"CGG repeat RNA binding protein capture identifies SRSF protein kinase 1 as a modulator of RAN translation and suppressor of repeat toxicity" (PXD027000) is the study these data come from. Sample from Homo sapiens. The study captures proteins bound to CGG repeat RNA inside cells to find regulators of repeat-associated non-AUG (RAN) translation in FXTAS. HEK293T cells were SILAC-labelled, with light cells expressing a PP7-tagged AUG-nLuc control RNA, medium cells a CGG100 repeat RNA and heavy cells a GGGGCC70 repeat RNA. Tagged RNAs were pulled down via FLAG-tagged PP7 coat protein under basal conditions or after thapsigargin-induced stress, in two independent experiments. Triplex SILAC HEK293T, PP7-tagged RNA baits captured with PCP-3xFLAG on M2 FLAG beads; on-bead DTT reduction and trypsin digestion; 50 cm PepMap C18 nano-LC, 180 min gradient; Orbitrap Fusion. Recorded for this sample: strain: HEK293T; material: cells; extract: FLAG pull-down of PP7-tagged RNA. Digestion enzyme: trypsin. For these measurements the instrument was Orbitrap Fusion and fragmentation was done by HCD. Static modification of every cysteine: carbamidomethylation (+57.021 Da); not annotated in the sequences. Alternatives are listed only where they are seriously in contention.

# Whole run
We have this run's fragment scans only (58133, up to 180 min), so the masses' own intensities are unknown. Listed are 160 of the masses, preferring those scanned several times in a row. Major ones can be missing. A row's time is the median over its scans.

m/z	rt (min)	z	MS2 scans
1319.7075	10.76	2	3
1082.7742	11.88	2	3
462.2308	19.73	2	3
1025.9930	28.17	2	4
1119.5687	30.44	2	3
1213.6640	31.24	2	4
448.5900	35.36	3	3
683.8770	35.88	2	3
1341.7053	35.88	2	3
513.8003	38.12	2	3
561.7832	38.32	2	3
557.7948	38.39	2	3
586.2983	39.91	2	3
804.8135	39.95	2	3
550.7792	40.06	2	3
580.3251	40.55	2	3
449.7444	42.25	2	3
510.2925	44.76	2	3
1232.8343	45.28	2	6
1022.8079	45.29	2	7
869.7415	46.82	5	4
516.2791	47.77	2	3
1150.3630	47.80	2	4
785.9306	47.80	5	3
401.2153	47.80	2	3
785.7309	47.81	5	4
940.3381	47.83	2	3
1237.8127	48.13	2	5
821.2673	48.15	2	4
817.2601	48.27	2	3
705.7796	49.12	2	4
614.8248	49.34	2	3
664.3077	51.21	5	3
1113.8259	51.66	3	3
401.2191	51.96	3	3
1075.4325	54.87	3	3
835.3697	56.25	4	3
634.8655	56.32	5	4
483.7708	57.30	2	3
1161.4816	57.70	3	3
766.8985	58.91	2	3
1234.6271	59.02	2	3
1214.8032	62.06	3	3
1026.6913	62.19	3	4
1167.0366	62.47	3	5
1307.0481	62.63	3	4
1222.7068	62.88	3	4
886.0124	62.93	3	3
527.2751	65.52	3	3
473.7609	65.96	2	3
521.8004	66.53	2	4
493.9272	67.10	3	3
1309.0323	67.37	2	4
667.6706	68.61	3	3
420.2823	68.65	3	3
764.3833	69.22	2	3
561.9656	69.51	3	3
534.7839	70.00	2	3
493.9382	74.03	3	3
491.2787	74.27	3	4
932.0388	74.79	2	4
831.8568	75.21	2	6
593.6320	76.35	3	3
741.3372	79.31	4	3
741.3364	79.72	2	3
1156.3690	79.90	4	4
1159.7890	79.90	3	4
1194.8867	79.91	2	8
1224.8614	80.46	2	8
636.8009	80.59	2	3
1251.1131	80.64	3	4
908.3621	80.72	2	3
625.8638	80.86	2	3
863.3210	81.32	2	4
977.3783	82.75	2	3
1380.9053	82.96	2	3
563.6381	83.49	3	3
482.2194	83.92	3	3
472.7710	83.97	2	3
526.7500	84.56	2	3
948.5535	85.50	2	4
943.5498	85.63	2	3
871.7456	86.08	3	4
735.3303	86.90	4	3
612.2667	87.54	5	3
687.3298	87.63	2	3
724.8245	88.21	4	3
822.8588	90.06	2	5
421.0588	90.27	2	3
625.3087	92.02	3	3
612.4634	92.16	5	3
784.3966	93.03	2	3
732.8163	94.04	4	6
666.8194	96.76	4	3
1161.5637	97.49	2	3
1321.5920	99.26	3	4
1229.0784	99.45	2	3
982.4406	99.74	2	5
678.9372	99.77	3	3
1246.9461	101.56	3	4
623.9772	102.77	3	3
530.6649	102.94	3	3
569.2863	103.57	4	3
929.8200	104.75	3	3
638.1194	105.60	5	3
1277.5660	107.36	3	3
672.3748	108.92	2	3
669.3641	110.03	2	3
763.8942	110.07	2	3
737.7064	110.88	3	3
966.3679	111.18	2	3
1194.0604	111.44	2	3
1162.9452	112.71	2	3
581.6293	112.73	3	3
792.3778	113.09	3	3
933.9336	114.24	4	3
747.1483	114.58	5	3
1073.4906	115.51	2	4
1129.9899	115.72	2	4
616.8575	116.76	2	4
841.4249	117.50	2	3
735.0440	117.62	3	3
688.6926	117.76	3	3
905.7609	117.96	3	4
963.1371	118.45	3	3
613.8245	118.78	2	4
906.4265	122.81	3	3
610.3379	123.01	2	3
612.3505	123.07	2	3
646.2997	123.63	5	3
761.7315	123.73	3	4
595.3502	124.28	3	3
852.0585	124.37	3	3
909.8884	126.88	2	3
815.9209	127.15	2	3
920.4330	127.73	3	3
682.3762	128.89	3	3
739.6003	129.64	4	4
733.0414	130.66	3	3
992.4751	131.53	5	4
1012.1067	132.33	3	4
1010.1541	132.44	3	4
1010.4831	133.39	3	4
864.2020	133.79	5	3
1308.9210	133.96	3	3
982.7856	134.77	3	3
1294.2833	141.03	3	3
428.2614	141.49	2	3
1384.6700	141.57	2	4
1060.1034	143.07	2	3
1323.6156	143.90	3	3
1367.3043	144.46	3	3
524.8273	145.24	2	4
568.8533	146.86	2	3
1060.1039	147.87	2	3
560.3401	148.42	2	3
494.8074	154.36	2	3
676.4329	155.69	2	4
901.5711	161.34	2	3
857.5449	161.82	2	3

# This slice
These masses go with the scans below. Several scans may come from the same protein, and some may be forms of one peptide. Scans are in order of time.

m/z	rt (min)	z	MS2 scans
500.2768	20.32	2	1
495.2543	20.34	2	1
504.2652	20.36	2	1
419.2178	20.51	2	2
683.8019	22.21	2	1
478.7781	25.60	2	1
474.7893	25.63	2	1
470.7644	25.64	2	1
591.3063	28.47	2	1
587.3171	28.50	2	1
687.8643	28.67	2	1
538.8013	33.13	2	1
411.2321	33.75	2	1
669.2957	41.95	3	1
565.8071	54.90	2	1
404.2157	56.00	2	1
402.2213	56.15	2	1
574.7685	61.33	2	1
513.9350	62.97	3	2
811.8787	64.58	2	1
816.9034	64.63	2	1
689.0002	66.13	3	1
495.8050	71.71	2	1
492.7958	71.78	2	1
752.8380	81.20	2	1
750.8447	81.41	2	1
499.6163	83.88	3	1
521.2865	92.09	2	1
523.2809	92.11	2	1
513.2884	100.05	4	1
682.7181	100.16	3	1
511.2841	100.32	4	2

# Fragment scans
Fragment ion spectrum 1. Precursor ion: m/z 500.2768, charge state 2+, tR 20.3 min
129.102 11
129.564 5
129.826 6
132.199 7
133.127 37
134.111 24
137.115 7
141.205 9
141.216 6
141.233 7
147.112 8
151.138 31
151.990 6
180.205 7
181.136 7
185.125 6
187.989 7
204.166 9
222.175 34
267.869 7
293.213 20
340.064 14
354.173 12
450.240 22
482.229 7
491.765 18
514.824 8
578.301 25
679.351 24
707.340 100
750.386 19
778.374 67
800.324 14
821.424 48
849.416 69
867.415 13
Peak annotations: {"151.138": "y1", "222.175": "y2", "293.213": "y3", "679.351": "y6", "450.240": "b4", "578.301": "b5", "707.340": "b6", "354.173": "b6²⁺", "778.374": "b7", "849.416": "b8", "133.127": "y1-H2O", "134.111": "y1-NH3", "204.166": "y2-H2O", "750.386": "a7", "821.424": "a8", "491.765": "prec-NH3²⁺"}
Candidates:
1. R[+6.0201]GTEQEAAK[+4.0251]: 0.99
Source protein: Thyroid hormone receptor-associated protein 3 (THRAP3, Q9Y2W1)

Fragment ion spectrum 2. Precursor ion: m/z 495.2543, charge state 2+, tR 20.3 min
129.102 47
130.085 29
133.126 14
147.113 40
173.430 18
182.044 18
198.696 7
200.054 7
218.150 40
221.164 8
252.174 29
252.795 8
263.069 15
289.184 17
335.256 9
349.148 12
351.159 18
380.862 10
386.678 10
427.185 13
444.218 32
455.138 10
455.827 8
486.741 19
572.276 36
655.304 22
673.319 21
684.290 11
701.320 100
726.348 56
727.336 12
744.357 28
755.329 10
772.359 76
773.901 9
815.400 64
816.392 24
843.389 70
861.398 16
Peak annotations: {"147.113": "y1", "218.150": "y2", "289.184": "y3", "444.218": "b4", "572.276": "b5", "701.320": "b6", "351.159": "b6²⁺", "772.359": "b7", "386.678": "b7²⁺", "843.389": "b8", "129.102": "y1-H2O", "130.085": "y1-NH3", "815.400": "y8-H2O", "427.185": "b4-NH3", "684.290": "b6-NH3", "755.329": "b7-NH3", "673.319": "a6", "744.357": "a7", "486.741": "prec-NH3²⁺"}
Candidates:
1. RGTEQEAAK: 0.98
Source protein: Thyroid hormone receptor-associated protein 3 (THRAP3, Q9Y2W1)

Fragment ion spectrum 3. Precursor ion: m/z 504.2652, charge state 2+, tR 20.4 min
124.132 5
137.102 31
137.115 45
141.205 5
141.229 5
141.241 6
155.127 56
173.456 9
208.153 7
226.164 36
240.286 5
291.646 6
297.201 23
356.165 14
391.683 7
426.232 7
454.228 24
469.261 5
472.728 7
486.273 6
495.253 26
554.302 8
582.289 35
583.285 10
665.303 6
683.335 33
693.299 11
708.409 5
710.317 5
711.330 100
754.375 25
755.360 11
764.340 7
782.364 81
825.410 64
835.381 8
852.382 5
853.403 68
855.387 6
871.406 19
Peak annotations: {"155.127": "y1", "226.164": "y2", "297.201": "y3", "554.302": "y5", "454.228": "b4", "582.289": "b5", "291.646": "b5²⁺", "711.330": "b6", "356.165": "b6²⁺", "782.364": "b7", "391.683": "b7²⁺", "853.403": "b8", "137.115": "y1-H2O", "208.153": "y2-H2O", "426.232": "a4", "683.335": "a6", "754.375": "a7", "825.410": "a8"}
Candidates:
1. R[+10.0083]GTEQEAAK[+8.0142]: 0.99
Source protein: Thyroid hormone receptor-associated protein 3 (THRAP3, Q9Y2W1)

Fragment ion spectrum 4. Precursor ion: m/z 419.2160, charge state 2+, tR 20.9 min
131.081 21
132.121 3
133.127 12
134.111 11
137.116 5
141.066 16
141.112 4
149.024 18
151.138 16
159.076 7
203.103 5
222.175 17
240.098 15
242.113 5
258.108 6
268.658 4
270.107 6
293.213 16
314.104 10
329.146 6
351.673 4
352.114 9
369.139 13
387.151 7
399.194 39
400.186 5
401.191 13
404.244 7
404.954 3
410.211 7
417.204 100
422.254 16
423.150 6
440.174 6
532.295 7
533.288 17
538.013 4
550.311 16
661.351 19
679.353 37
Against scan 1, the neutral mass is about 162.12 Da lighter. The peaks in common include scan 1's y1, y2, y3 and y6.
Peak annotations: {"151.138": "y1", "222.175": "y2", "293.213": "y3", "422.254": "y4", "550.311": "y5", "679.353": "y6", "159.076": "b2", "133.127": "y1-H2O", "134.111": "y1-NH3", "404.244": "y4-H2O", "532.295": "y5-H2O", "533.288": "y5-NH3", "661.351": "y6-H2O", "141.066": "b2-H2O", "270.107": "b3-H2O", "131.081": "a2", "410.211": "prec-H2O²⁺", "240.098": "int EQ-H2O", "258.108": "int EQ", "329.146": "int QEA", "369.139": "int EQE-H2O", "387.151": "int EQE"}
Candidates:
1. GTEQEAAK[+4.0251]: 0.99
Source protein: Thyroid hormone receptor-associated protein 3 (THRAP3, Q9Y2W1)

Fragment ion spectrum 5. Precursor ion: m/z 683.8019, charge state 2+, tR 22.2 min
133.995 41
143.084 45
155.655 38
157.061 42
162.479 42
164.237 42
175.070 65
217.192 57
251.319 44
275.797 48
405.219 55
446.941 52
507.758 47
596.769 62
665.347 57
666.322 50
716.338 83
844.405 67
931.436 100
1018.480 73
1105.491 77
Peak annotations: {"405.219": "y3", "716.338": "y6", "844.405": "y7", "931.436": "y8", "1018.480": "y9", "1105.491": "y10", "596.769": "y11²⁺", "175.070": "b2", "157.061": "b2-H2O"}
Candidates:
1. SSSSSSQSSHSYK[+8.0142]: 0.99
Source protein: Thyroid hormone receptor-associated protein 3 (THRAP3, Q9Y2W1)

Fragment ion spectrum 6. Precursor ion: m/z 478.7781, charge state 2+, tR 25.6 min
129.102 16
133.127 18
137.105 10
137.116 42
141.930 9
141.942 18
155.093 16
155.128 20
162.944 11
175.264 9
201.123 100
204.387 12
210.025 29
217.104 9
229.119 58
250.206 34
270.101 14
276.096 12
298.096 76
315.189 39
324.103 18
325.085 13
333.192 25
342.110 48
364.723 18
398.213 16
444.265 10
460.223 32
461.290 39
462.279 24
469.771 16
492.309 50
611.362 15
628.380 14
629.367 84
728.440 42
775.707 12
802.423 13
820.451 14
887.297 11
Peak annotations: {"155.128": "y1", "492.309": "y4", "629.367": "y5", "315.189": "y5²⁺", "728.440": "y6", "364.723": "y6²⁺", "229.119": "b2", "802.423": "b7", "137.116": "y1-H2O", "611.362": "y5-H2O", "201.123": "a2", "469.771": "prec-H2O²⁺"}
Candidates:
1. DLVHSNK[+8.0142]K[+8.0142]: 0.98
Source protein: Thyroid hormone receptor-associated protein 3 (THRAP3, Q9Y2W1)

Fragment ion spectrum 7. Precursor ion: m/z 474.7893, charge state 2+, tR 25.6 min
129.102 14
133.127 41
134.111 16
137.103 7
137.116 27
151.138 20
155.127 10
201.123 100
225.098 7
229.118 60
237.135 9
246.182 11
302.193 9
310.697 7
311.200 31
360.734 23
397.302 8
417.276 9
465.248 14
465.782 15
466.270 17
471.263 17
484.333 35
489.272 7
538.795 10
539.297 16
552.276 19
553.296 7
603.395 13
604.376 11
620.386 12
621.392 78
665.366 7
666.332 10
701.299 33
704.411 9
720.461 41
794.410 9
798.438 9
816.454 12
Against scan 6, the neutral mass is about 7.98 Da lighter. Shared peaks include scan 6's b2. Moved by the same mass, divided by the ion's charge: scan 6's y4 to 484.333, y5 to 621.392, y5²⁺ to 311.200, y6 to 720.461, y6²⁺ to 360.734.
Peak annotations: {"151.138": "y1", "397.302": "y3", "484.333": "y4", "621.392": "y5", "311.200": "y5²⁺", "720.461": "y6", "360.734": "y6²⁺", "417.276": "y7²⁺", "229.118": "b2", "465.248": "b4", "552.276": "b5", "798.438": "b7", "133.127": "y1-H2O", "134.111": "y1-NH3", "302.193": "y5-H2O²⁺", "201.123": "a2", "465.782": "prec-H2O²⁺", "225.098": "int HS", "237.135": "int VH", "471.263": "int HSNK[+4.0251]"}
Candidates:
1. DLVHSNK[+4.0251]K[+4.0251]: 0.99
Source protein: Thyroid hormone receptor-associated protein 3 (THRAP3, Q9Y2W1)

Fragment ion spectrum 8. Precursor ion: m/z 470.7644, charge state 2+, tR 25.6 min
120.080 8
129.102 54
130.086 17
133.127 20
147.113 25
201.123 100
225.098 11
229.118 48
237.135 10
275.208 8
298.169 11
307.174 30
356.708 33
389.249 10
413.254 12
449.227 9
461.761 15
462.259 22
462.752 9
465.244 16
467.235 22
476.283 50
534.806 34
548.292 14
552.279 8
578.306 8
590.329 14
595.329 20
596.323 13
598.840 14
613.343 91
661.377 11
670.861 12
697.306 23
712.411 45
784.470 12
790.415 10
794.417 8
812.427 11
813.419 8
Compared with scan 7, the neutral mass is about 8.05 Da lighter. Recurring here: scan 7's b2, b4 and b5. Moved by the same mass, divided by the ion's charge: that scan's y3 to 389.249, y4 to 476.283, y5 to 613.343, y5²⁺ to 307.174, y6 to 712.411.
Peak annotations: {"147.113": "y1", "275.208": "y2", "389.249": "y3", "476.283": "y4", "613.343": "y5", "307.174": "y5²⁺", "712.411": "y6", "356.708": "y6²⁺", "413.254": "y7²⁺", "229.118": "b2", "465.244": "b4", "552.279": "b5", "794.417": "b7", "129.102": "y1-H2O", "130.086": "y1-NH3", "595.329": "y5-H2O", "298.169": "y5-H2O²⁺", "201.123": "a2", "461.761": "prec-H2O²⁺", "225.098": "int HS", "237.135": "int VH", "467.235": "int HSNK"}
Candidates:
1. DLVHSNKK: 0.99
Source protein: Thyroid hormone receptor-associated protein 3 (THRAP3, Q9Y2W1)

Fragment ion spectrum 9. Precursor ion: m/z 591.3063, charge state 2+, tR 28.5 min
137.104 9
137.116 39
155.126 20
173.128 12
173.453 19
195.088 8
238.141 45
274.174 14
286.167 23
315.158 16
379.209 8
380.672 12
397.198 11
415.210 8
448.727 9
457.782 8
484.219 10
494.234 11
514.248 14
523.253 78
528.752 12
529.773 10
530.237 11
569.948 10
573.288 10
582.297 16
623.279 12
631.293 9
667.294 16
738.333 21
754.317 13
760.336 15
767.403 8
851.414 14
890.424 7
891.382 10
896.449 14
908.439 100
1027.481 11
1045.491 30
Peak annotations: {"155.126": "y1", "286.167": "y2", "415.210": "y3", "530.237": "y4", "667.294": "y5", "738.333": "y6", "851.414": "y7", "908.439": "y8", "1045.491": "y9", "523.253": "y9²⁺", "274.174": "b2", "767.403": "b7", "896.449": "b8", "448.727": "b8²⁺", "1027.481": "b9", "514.248": "b9²⁺", "137.116": "y1-H2O", "397.198": "y3-H2O", "890.424": "y8-H2O", "582.297": "prec-H2O²⁺", "195.088": "int HG", "379.209": "int HGLA"}
Candidates:
1. K[+8.0142]HGLAHDEMK[+8.0142]: 0.99
Source protein: Thyroid hormone receptor-associated protein 3 (THRAP3, Q9Y2W1)

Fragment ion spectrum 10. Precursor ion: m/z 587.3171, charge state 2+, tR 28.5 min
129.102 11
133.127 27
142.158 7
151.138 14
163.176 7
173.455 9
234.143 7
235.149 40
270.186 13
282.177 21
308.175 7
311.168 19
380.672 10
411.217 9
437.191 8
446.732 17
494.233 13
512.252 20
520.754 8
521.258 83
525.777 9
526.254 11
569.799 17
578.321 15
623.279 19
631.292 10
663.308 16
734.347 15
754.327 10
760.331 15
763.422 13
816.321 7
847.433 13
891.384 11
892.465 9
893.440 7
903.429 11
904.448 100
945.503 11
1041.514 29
Peak annotations: {"151.138": "y1", "282.177": "y2", "411.217": "y3", "526.254": "y4", "663.308": "y5", "734.347": "y6", "847.433": "y7", "904.448": "y8", "1041.514": "y9", "521.258": "y9²⁺", "270.186": "b2", "763.422": "b7", "892.465": "b8", "446.732": "b8²⁺", "512.252": "b9²⁺", "133.127": "y1-H2O", "578.321": "prec-H2O²⁺", "308.175": "int HGL"}
Candidates:
1. K[+4.0251]HGLAHDEMK[+4.0251]: 0.99
Source protein: Thyroid hormone receptor-associated protein 3 (THRAP3, Q9Y2W1)

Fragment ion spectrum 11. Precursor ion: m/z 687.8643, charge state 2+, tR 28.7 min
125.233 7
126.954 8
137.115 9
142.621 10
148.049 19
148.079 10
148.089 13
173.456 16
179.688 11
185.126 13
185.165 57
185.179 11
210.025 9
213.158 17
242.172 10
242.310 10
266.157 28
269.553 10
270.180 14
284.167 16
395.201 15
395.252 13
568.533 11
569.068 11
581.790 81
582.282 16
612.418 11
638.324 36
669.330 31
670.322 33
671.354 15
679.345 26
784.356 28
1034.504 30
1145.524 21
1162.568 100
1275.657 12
Peak annotations: {"284.167": "y2", "670.322": "y5", "784.356": "y6", "1034.504": "y8", "1162.568": "y10", "581.790": "y10²⁺", "1275.657": "y11", "638.324": "y11²⁺", "213.158": "b2", "270.180": "b3", "137.115": "y1-H2O", "266.157": "y2-H2O", "395.201": "y3-H2O", "1145.524": "y10-NH3", "185.165": "a2", "679.345": "prec-NH3²⁺"}
Candidates:
1. VIGANK[+8.0142]NQEEEK[+8.0142]: 0.99
Source protein: Thyroid hormone receptor-associated protein 3 (THRAP3, Q9Y2W1)

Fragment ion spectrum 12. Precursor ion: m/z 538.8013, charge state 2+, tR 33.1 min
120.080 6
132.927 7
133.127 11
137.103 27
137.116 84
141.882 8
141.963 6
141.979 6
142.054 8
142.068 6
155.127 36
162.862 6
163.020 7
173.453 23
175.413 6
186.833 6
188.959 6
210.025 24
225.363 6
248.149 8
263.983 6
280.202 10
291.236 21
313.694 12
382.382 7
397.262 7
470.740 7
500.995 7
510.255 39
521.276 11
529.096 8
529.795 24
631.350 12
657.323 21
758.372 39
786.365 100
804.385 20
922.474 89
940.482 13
Peak annotations: {"155.127": "y1", "291.236": "y2", "280.202": "b2", "510.255": "b4", "657.323": "b5", "786.365": "b6", "922.474": "b7", "137.116": "y1-H2O", "758.372": "a6", "529.795": "prec-H2O²⁺", "120.080": "immonium F"}
Candidates:
1. LR[+10.0083]DDFEK[+8.0142]K[+8.0142]: 0.99
Source protein: Thyroid hormone receptor-associated protein 3 (THRAP3, Q9Y2W1)

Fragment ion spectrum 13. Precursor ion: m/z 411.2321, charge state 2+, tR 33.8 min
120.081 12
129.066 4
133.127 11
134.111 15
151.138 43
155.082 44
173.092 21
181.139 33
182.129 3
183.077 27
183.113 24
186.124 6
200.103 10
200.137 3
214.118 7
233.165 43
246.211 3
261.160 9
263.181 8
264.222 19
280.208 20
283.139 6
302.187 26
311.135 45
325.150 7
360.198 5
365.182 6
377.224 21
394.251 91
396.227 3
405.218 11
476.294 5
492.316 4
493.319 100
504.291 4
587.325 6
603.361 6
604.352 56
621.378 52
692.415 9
Peak annotations: {"181.139": "y1", "280.208": "y2", "394.251": "y3", "493.319": "y4", "621.378": "y5", "692.415": "y6", "263.181": "y2-NH3", "377.224": "y3-NH3", "476.294": "y4-NH3", "604.352": "y5-NH3", "183.077": "b2-H2O", "311.135": "b3-H2O", "173.092": "a2", "186.124": "int VN-CO", "200.103": "int AQ", "214.118": "int VN"}
Candidates:
1. EAQVNVR[+6.0201]: 0.99
Source protein: Thyroid hormone receptor-associated protein 3 (THRAP3, Q9Y2W1)

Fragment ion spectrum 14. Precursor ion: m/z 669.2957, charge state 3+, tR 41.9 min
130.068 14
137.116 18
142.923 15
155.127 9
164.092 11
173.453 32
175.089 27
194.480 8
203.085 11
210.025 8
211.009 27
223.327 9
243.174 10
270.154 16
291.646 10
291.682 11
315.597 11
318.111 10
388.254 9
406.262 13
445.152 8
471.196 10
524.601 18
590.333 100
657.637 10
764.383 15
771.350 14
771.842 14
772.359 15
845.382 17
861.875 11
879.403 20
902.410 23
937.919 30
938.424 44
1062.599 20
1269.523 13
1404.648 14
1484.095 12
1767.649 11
Peak annotations: {"155.127": "y1", "270.154": "y2", "406.262": "y3", "764.383": "y6", "879.403": "y7", "1404.648": "y11", "771.350": "y12²⁺", "902.410": "y14²⁺", "937.919": "y15²⁺", "203.085": "b2", "318.111": "b3", "137.116": "y1-H2O", "388.254": "y3-H2O", "175.089": "a2", "471.196": "int ADFH", "938.424": "y15²⁺ isotope"}
Candidates:
1. MADFHK[+8.0142]EEMDDQDK[+8.0142]DK[+8.0142]: 0.99
Source protein: Thyroid hormone receptor-associated protein 3 (THRAP3, Q9Y2W1)

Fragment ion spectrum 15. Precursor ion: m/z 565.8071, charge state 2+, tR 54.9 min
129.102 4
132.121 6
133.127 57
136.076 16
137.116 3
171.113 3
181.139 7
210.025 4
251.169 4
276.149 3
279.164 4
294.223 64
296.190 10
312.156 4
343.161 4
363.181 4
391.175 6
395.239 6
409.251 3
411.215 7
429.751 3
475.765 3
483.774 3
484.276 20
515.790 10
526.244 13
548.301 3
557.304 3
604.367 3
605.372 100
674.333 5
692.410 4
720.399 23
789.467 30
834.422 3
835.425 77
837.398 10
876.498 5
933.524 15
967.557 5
Peak annotations: {"181.139": "y1", "294.223": "y2", "409.251": "y3", "605.372": "y5", "720.399": "y6", "835.425": "y7", "484.276": "y8²⁺", "296.190": "b2", "411.215": "b3", "526.244": "b4", "312.156": "b5²⁺", "837.398": "b7", "475.765": "y8-NH3²⁺", "279.164": "b2-NH3", "363.181": "int K[+4.0251]DD", "136.076": "immonium Y"}
Candidates:
1. YK[+4.0251]DDPVDLR[+6.0201]: 0.99
Source protein: Thyroid hormone receptor-associated protein 3 (THRAP3, Q9Y2W1)

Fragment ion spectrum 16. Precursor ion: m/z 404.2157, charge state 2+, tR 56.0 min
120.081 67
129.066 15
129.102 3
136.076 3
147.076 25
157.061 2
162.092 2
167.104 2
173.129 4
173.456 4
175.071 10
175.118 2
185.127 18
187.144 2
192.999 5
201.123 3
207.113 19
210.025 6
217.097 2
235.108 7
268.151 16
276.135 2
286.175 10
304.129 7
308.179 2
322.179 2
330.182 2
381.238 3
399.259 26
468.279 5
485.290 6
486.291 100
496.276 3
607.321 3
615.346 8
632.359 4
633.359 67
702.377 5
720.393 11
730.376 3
Peak annotations: {"185.127": "y1", "286.175": "y2", "399.259": "y3", "486.291": "y4", "633.359": "y5", "720.393": "y6", "175.071": "b2", "468.279": "y4-H2O", "615.346": "y5-H2O", "308.179": "y5-H2O²⁺", "702.377": "y6-H2O", "157.061": "b2-H2O", "304.129": "b3-H2O", "147.076": "a2", "173.129": "int SI-CO", "201.123": "int SI", "207.113": "int SF-CO", "217.097": "int SF-H2O", "235.108": "int SF", "120.081": "immonium F"}
Candidates:
1. SSFSITR[+10.0083]: 0.99
Source protein: Thyroid hormone receptor-associated protein 3 (THRAP3, Q9Y2W1)

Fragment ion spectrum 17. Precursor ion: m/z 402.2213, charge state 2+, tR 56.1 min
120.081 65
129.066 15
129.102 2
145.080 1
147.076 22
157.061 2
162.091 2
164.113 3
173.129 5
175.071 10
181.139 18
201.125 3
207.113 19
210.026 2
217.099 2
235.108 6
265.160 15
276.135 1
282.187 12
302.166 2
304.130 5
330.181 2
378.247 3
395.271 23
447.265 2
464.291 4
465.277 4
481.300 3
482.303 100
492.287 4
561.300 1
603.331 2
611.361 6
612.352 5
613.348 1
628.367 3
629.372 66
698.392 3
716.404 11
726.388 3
Relative to scan 16, the neutral mass is about 3.99 Da lighter. The peaks in common include scan 16's b2. Shifted by that mass: scan 16's y1 to 181.139, y2 to 282.187, y3 to 395.271, y4 to 482.303, y5 to 629.372.
Peak annotations: {"181.139": "y1", "282.187": "y2", "395.271": "y3", "482.303": "y4", "629.372": "y5", "716.404": "y6", "175.071": "b2", "164.113": "y1-NH3", "265.160": "y2-NH3", "378.247": "y3-NH3", "464.291": "y4-H2O", "465.277": "y4-NH3", "611.361": "y5-H2O", "698.392": "y6-H2O", "157.061": "b2-H2O", "304.130": "b3-H2O", "147.076": "a2", "173.129": "int SI-CO", "201.125": "int SI", "207.113": "int SF-CO", "217.099": "int SF-H2O", "235.108": "int SF", "120.081": "immonium F"}
Candidates:
1. SSFSITR[+6.0201]: 0.99
Source protein: Thyroid hormone receptor-associated protein 3 (THRAP3, Q9Y2W1)

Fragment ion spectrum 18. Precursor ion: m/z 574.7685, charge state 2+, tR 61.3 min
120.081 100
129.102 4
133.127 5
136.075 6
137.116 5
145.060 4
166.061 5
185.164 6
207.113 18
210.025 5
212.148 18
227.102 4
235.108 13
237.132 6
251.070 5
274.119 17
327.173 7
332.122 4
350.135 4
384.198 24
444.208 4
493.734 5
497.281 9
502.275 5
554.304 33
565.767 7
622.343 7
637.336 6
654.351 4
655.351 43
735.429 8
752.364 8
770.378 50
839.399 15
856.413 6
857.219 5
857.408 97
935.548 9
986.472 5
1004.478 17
Peak annotations: {"212.148": "y2", "327.173": "y3", "384.198": "y4", "497.281": "y5", "554.304": "y6", "655.351": "y7", "770.378": "y8", "857.408": "y9", "1004.478": "y10", "145.060": "b2", "137.116": "y1-H2O", "637.336": "y7-H2O", "752.364": "y8-H2O", "839.399": "y9-H2O", "986.472": "y10-H2O", "493.734": "y10-H2O²⁺", "274.119": "b3-H2O", "565.767": "prec-H2O²⁺", "207.113": "int SF-CO", "235.108": "int SF", "332.122": "int FSD-H2O", "350.135": "int FSD", "120.081": "immonium F"}
Candidates:
1. GSFSDTGLGDGK[+8.0142]: 0.99
Source protein: Thyroid hormone receptor-associated protein 3 (THRAP3, Q9Y2W1)

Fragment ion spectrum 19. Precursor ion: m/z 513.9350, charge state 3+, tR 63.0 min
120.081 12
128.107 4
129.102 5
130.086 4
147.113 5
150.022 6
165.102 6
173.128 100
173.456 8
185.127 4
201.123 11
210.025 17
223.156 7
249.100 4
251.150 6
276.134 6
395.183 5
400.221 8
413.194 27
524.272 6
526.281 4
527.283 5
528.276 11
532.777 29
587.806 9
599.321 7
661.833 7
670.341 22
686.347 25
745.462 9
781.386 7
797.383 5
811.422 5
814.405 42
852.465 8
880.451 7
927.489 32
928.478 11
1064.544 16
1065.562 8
Peak annotations: {"185.127": "y1", "400.221": "y3", "528.276": "y4", "686.347": "y6", "814.405": "y7", "927.489": "y8", "1064.544": "y9", "532.777": "y9²⁺", "670.341": "y11²⁺", "201.123": "b2", "797.383": "y7-NH3", "587.806": "y10-H2O²⁺", "661.833": "y11-NH3²⁺", "173.128": "a2", "223.156": "int HI-CO", "251.150": "int HI", "276.134": "int FQ", "413.194": "int FQH", "526.281": "int IFQH", "120.081": "immonium F"}
Candidates:
1. SIFQHIQSAQSQR[+10.0083]: 0.99
Source protein: Thyroid hormone receptor-associated protein 3 (THRAP3, Q9Y2W1)

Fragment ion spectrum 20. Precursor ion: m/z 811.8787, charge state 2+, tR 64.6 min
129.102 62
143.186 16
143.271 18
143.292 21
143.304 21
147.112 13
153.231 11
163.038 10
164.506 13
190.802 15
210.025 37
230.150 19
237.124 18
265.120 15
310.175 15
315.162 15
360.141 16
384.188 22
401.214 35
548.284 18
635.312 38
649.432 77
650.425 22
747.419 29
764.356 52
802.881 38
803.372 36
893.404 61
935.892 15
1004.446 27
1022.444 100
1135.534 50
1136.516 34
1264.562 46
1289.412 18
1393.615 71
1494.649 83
Peak annotations: {"401.214": "y3", "548.284": "y4", "635.312": "y5", "764.356": "y6", "893.404": "y7", "1022.444": "y8", "1135.534": "y9", "1264.562": "y10", "1393.615": "y11", "1494.649": "y12", "230.150": "b2", "384.188": "y3-NH3", "1004.446": "y8-H2O", "802.881": "prec-H2O²⁺", "803.372": "prec-NH3²⁺", "360.141": "int TEE"}
Candidates:
1. KTEELEEESFPER: 0.99
Source protein: Thyroid hormone receptor-associated protein 3 (THRAP3, Q9Y2W1)

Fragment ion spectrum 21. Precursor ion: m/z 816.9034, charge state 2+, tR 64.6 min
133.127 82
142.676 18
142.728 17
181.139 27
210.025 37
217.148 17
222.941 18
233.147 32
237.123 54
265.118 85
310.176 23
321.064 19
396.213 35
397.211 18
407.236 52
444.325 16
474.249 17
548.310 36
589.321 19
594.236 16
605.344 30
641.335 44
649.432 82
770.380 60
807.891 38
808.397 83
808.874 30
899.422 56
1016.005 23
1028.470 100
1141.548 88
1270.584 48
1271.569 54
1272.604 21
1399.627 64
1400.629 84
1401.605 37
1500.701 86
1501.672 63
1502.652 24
Peak annotations: {"181.139": "y1", "310.176": "y2", "407.236": "y3", "641.335": "y5", "770.380": "y6", "899.422": "y7", "1028.470": "y8", "1141.548": "y9", "1270.584": "y10", "1399.627": "y11", "1500.701": "y12", "605.344": "b5", "217.148": "b2-NH3", "474.249": "b4-H2O", "807.891": "prec-H2O²⁺", "808.397": "prec-NH3²⁺", "1400.629": "y11 isotope"}
Candidates:
1. K[+4.0251]TEELEEESFPER[+6.0201]: 0.99
Source protein: Thyroid hormone receptor-associated protein 3 (THRAP3, Q9Y2W1)

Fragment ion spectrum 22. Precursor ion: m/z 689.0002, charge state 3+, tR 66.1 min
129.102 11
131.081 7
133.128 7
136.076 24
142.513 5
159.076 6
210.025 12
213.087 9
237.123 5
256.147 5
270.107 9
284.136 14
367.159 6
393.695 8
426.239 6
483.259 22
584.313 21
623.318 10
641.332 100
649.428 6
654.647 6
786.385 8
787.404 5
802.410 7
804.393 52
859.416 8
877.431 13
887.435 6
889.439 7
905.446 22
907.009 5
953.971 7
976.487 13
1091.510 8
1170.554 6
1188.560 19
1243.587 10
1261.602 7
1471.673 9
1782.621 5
Peak annotations: {"426.239": "y4", "483.259": "y5", "584.313": "y6", "641.332": "y7", "804.393": "y8", "905.446": "y9", "976.487": "y10", "1091.510": "y11", "1188.560": "y12", "1471.673": "y14", "802.410": "y15²⁺", "889.439": "y17²⁺", "953.971": "y18²⁺", "159.076": "b2", "877.431": "b8", "1261.602": "b12", "623.318": "y7-H2O", "786.385": "y8-H2O", "393.695": "y8-H2O²⁺", "887.435": "y9-H2O", "1170.554": "y12-H2O", "270.107": "b3-H2O", "859.416": "b8-H2O", "1243.587": "b12-H2O", "131.081": "a2", "213.087": "int PD", "136.076": "immonium Y"}
Candidates:
1. ASESSK[+4.0251]PWPDATYGTGSASR[+6.0201]: 0.99
Source protein: Thyroid hormone receptor-associated protein 3 (THRAP3, Q9Y2W1)

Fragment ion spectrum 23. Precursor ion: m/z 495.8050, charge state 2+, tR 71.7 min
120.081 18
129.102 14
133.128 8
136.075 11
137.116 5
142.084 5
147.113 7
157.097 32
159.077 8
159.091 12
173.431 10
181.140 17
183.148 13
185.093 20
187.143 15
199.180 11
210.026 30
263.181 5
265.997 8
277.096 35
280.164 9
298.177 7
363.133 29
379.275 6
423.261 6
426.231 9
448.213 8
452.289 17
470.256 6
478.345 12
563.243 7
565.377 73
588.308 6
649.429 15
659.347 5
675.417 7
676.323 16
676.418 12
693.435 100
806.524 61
Peak annotations: {"181.140": "y1", "379.275": "y3", "478.345": "y4", "565.377": "y5", "693.435": "y6", "806.524": "y7", "452.289": "y8²⁺", "185.093": "b2", "298.177": "b3", "426.231": "b4", "263.181": "y2-NH3", "675.417": "y6-H2O", "676.418": "y6-NH3", "280.164": "b3-H2O", "157.097": "a2"}
Candidates:
1. SPLQSVVVR[+6.0201]: 0.99
Source protein: Thyroid hormone receptor-associated protein 3 (THRAP3, Q9Y2W1)

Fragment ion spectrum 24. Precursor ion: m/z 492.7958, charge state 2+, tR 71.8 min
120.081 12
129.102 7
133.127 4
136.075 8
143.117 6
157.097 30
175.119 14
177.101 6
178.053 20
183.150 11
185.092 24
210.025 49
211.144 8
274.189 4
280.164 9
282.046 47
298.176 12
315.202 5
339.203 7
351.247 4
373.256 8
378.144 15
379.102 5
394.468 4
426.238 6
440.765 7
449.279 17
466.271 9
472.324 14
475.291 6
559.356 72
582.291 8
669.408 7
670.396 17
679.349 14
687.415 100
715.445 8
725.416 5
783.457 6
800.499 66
Relative to scan 23, this peptide measures about 6.02 Da lighter. The peaks in common include scan 23's b2, b3 and b4. Shifted by that mass: scan 23's y1 to 175.119, y3 to 373.256, y4 to 472.324, y5 to 559.356, y6 to 687.415.
Peak annotations: {"175.119": "y1", "274.189": "y2", "373.256": "y3", "472.324": "y4", "559.356": "y5", "687.415": "y6", "800.499": "y7", "449.279": "y8²⁺", "185.092": "b2", "298.176": "b3", "426.238": "b4", "669.408": "y6-H2O", "440.765": "y8-NH3²⁺", "280.164": "b3-H2O", "157.097": "a2", "183.150": "int PL-CO", "211.144": "int PL", "339.203": "int PLQ"}
Candidates:
1. SPLQSVVVR: 0.99
Source protein: Thyroid hormone receptor-associated protein 3 (THRAP3, Q9Y2W1)

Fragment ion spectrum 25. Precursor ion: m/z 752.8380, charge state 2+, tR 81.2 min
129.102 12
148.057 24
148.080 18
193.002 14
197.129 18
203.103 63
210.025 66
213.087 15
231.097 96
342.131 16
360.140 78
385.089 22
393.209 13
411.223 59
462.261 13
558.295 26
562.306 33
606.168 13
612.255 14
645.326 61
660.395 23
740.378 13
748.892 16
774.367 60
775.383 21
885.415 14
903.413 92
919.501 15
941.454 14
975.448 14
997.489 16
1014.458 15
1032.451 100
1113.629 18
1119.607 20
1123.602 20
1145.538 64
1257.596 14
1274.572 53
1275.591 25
Peak annotations: {"411.223": "y3", "558.295": "y4", "645.326": "y5", "774.367": "y6", "903.413": "y7", "1032.451": "y8", "1145.538": "y9", "1274.572": "y10", "231.097": "b2", "360.140": "b3", "393.209": "y3-H2O", "213.087": "b2-H2O", "342.131": "b3-H2O", "203.103": "a2"}
Candidates:
1. TEELEEESFPER[+10.0083]: 0.99
Source protein: Thyroid hormone receptor-associated protein 3 (THRAP3, Q9Y2W1)

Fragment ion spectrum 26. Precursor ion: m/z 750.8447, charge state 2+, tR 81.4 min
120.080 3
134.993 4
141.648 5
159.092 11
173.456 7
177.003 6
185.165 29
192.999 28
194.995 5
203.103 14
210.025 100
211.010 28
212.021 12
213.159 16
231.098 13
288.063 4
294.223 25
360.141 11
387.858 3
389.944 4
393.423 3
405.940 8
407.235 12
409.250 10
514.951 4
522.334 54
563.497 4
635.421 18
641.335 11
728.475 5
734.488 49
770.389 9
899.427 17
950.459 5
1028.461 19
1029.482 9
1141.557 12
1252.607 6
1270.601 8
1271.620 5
Relative to scan 25, the neutral mass is about 3.99 Da lighter. The peaks in common include scan 25's b2 and b3. Moved by the same mass: that scan's y3 to 407.235, y5 to 641.335, y6 to 770.389, y7 to 899.427, y8 to 1028.461.
Peak annotations: {"407.235": "y3", "641.335": "y5", "770.389": "y6", "899.427": "y7", "1028.461": "y8", "1141.557": "y9", "1270.601": "y10", "231.098": "b2", "360.141": "b3", "203.103": "a2", "120.080": "immonium F"}
Candidates:
1. TEELEEESFPER[+6.0201]: 0.99
Source protein: Thyroid hormone receptor-associated protein 3 (THRAP3, Q9Y2W1)

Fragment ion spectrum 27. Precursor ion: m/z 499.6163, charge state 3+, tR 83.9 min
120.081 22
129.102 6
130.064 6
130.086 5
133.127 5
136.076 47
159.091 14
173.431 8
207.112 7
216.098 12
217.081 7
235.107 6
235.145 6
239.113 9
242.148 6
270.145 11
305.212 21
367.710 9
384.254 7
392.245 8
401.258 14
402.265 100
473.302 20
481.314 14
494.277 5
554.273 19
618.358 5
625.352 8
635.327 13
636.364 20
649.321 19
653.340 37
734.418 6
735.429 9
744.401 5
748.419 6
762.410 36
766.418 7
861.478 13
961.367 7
Peak annotations: {"305.212": "y3", "402.265": "y4", "473.302": "y5", "636.364": "y6", "735.429": "y7", "649.321": "b6", "762.410": "b7", "861.478": "b8", "133.127": "y1-H2O", "384.254": "y4-H2O", "744.401": "b7-H2O", "734.418": "a7", "207.112": "int YA-CO", "235.107": "int YA", "136.076": "immonium Y", "159.091": "immonium W"}
Candidates:
1. SGK[+4.0251]WEGLVYAPPGK[+4.0251]: 0.90
Source protein: Thyroid hormone receptor-associated protein 3 (THRAP3, Q9Y2W1)

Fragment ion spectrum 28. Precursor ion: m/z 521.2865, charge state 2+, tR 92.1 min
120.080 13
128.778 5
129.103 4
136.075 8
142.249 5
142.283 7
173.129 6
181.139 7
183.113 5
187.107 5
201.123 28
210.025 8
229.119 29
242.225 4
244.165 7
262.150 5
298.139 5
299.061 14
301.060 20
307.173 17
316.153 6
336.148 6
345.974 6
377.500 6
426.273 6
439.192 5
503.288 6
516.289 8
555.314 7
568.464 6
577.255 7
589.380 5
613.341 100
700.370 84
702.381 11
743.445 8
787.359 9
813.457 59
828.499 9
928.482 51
Peak annotations: {"181.139": "y1", "516.289": "y4", "613.341": "y5", "307.173": "y5²⁺", "700.370": "y6", "813.457": "y7", "928.482": "y8", "229.119": "b2", "201.123": "a2", "298.139": "int DIS-H2O", "316.153": "int DIS", "120.080": "immonium F"}
Candidates:
1. IDISPSTFR[+6.0201]: 0.99
Source protein: Thyroid hormone receptor-associated protein 3 (THRAP3, Q9Y2W1)

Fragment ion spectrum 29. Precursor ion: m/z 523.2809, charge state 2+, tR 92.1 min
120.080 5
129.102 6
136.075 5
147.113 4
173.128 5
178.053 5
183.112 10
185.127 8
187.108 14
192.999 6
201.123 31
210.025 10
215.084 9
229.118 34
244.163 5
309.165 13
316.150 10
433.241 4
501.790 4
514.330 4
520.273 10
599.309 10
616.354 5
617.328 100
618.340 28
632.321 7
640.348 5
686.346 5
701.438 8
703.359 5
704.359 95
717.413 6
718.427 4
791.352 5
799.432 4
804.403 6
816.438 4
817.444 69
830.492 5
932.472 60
Compared with scan 28, this peptide measures about 3.99 Da heavier. The peaks in common include that scan's b2. Shifted by that mass, divided by the ion's charge: that scan's y1 to 185.127, y4 to 520.273, y5 to 617.328, y5²⁺ to 309.165, y6 to 704.359.
Peak annotations: {"185.127": "y1", "433.241": "y3", "520.273": "y4", "617.328": "y5", "309.165": "y5²⁺", "704.359": "y6", "817.444": "y7", "932.472": "y8", "229.118": "b2", "599.309": "y5-H2O", "686.346": "y6-H2O", "799.432": "y7-H2O", "201.123": "a2", "316.150": "int DIS", "120.080": "immonium F"}
Candidates:
1. IDISPSTFR[+10.0083]: 0.99
Source protein: Thyroid hormone receptor-associated protein 3 (THRAP3, Q9Y2W1)

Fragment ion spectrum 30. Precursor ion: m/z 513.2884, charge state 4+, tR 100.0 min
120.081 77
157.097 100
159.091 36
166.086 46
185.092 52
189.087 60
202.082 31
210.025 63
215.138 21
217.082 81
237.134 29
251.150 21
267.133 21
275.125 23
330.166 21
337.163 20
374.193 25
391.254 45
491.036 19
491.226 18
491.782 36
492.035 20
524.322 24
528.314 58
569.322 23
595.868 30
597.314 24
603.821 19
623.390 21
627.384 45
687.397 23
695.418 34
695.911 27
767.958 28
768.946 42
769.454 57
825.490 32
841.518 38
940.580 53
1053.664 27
Peak annotations: {"391.254": "y3", "528.314": "y4", "627.384": "y5", "841.518": "y7", "940.580": "y8", "1053.664": "y9", "595.868": "y10²⁺", "695.418": "y12²⁺", "768.946": "y13²⁺", "825.490": "y14²⁺", "185.092": "b2", "157.097": "a2", "189.087": "int SE-CO", "215.138": "int TI", "217.082": "int SE", "237.134": "int VH", "251.150": "int HI", "275.125": "int HH", "330.166": "int SEL", "337.163": "int AQH", "374.193": "int VHH", "120.081": "immonium F", "769.454": "y13²⁺ isotope"}
Candidates:
1. SPSELFAQHIVTIVHHVK[+8.0142]: 0.99
Source protein: Thyroid hormone receptor-associated protein 3 (THRAP3, Q9Y2W1)

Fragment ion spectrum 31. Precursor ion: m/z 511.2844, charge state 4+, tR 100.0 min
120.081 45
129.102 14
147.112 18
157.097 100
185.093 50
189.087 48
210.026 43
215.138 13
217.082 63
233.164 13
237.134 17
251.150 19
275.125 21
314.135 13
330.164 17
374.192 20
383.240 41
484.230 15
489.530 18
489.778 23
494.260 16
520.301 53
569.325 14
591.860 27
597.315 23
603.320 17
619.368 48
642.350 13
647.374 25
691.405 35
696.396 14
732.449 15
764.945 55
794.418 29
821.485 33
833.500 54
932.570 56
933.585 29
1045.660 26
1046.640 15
Compared with scan 30, the neutral mass is about 8.02 Da lighter. The peaks in common include that scan's b2. Shifted by that mass: scan 30's y3 to 383.240, y4 to 520.301, y5 to 619.368, y7 to 833.500, y8 to 932.570.
Peak annotations: {"147.112": "y1", "383.240": "y3", "520.301": "y4", "619.368": "y5", "732.449": "y6", "833.500": "y7", "932.570": "y8", "1045.660": "y9", "591.860": "y10²⁺", "691.405": "y12²⁺", "764.945": "y13²⁺", "821.485": "y14²⁺", "489.530": "y17⁴⁺", "185.093": "b2", "129.102": "y1-H2O", "647.374": "y11-NH3²⁺", "157.097": "a2", "189.087": "int SE-CO", "215.138": "int TI", "217.082": "int SE", "237.134": "int VH", "251.150": "int HI", "275.125": "int HH", "314.135": "int PSE", "330.164": "int SEL", "374.192": "int VHH", "484.230": "int FAQH", "120.081": "immonium F", "489.778": "y17⁴⁺ isotope"}
Candidates:
1. SPSELFAQHIVTIVHHVK: 0.99
Source protein: Thyroid hormone receptor-associated protein 3 (THRAP3, Q9Y2W1)

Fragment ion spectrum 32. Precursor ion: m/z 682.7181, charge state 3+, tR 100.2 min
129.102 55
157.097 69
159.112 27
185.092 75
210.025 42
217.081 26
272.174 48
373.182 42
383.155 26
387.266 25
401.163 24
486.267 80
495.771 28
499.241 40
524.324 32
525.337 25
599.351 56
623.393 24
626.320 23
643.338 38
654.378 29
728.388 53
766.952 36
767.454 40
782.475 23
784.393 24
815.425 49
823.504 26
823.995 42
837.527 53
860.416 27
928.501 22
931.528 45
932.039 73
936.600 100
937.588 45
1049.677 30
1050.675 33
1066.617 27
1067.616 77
Compared with scan 31, this peptide measures about 4.02 Da heavier. The peaks in common include that scan's b2. Shifted by that mass: scan 31's y3 to 387.266, y4 to 524.324, y5 to 623.393, y7 to 837.527, y8 to 936.600.
Peak annotations: {"387.266": "y3", "524.324": "y4", "623.393": "y5", "837.527": "y7", "936.600": "y8", "1049.677": "y9", "525.337": "y9²⁺", "766.952": "y13²⁺", "823.504": "y14²⁺", "931.528": "y16²⁺", "185.092": "b2", "401.163": "b4", "860.416": "b8", "499.241": "b9²⁺", "383.155": "b4-H2O", "157.097": "a2", "767.454": "y13²⁺ isotope", "1050.675": "y9 isotope"}
Candidates:
1. SPSELFAQHIVTIVHHVK[+4.0251]: 0.99
Source protein: Thyroid hormone receptor-associated protein 3 (THRAP3, Q9Y2W1)

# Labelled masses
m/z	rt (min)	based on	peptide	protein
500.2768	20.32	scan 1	R[+6.0201]GTEQEAAK[+4.0251]	THRAP3
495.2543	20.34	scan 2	RGTEQEAAK	THRAP3
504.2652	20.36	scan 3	R[+10.0083]GTEQEAAK[+8.0142]	THRAP3
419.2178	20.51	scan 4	GTEQEAAK[+4.0251]	THRAP3
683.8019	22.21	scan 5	SSSSSSQSSHSYK[+8.0142]	THRAP3
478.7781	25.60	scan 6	DLVHSNK[+8.0142]K[+8.0142]	THRAP3
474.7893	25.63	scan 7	DLVHSNK[+4.0251]K[+4.0251]	THRAP3
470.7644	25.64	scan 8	DLVHSNKK	THRAP3
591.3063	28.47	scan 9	K[+8.0142]HGLAHDEMK[+8.0142]	THRAP3
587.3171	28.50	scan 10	K[+4.0251]HGLAHDEMK[+4.0251]	THRAP3
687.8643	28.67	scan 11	VIGANK[+8.0142]NQEEEK[+8.0142]	THRAP3
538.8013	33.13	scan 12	LR[+10.0083]DDFEK[+8.0142]K[+8.0142]	THRAP3
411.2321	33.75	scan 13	EAQVNVR[+6.0201]	THRAP3
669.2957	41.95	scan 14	MADFHK[+8.0142]EEMDDQDK[+8.0142]DK[+8.0142]	THRAP3
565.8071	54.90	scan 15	YK[+4.0251]DDPVDLR[+6.0201]	THRAP3
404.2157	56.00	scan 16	SSFSITR[+10.0083]	THRAP3
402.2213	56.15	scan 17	SSFSITR[+6.0201]	THRAP3
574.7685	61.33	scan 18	GSFSDTGLGDGK[+8.0142]	THRAP3
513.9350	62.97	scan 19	SIFQHIQSAQSQR[+10.0083]	THRAP3
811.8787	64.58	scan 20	KTEELEEESFPER	THRAP3
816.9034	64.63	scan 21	K[+4.0251]TEELEEESFPER[+6.0201]	THRAP3
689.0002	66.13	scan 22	ASESSK[+4.0251]PWPDATYGTGSASR[+6.0201]	THRAP3
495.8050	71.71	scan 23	SPLQSVVVR[+6.0201]	THRAP3
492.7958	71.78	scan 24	SPLQSVVVR	THRAP3
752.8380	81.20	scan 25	TEELEEESFPER[+10.0083]	THRAP3
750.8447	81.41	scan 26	TEELEEESFPER[+6.0201]	THRAP3
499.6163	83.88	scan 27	SGK[+4.0251]WEGLVYAPPGK[+4.0251]	THRAP3
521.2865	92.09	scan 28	IDISPSTFR[+6.0201]	THRAP3
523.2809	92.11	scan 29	IDISPSTFR[+10.0083]	THRAP3
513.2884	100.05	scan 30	SPSELFAQHIVTIVHHVK[+8.0142]	THRAP3
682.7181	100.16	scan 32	SPSELFAQHIVTIVHHVK[+4.0251]	THRAP3
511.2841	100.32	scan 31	SPSELFAQHIVTIVHHVK	THRAP3

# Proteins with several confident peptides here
- Scans 1, 2, 3, 4, 5, 6, 7, 8, 9, 10, 11, 12, 13, 14, 15, 16, 17, 18, 19, 20, 21, 22, 23, 24, 25, 26, 27, 28, 29, 30, 31 and 32: 20 peptides of Thyroid hormone receptor-associated protein 3 (THRAP3, Q9Y2W1). These scans cover residues 216-235, 253-261, 376-387, 414-437, 456-481, 486-498, 559-572, 596-603, 609-639, 660-668, 679-697, 710-718 and 779-791 of its 955 residues.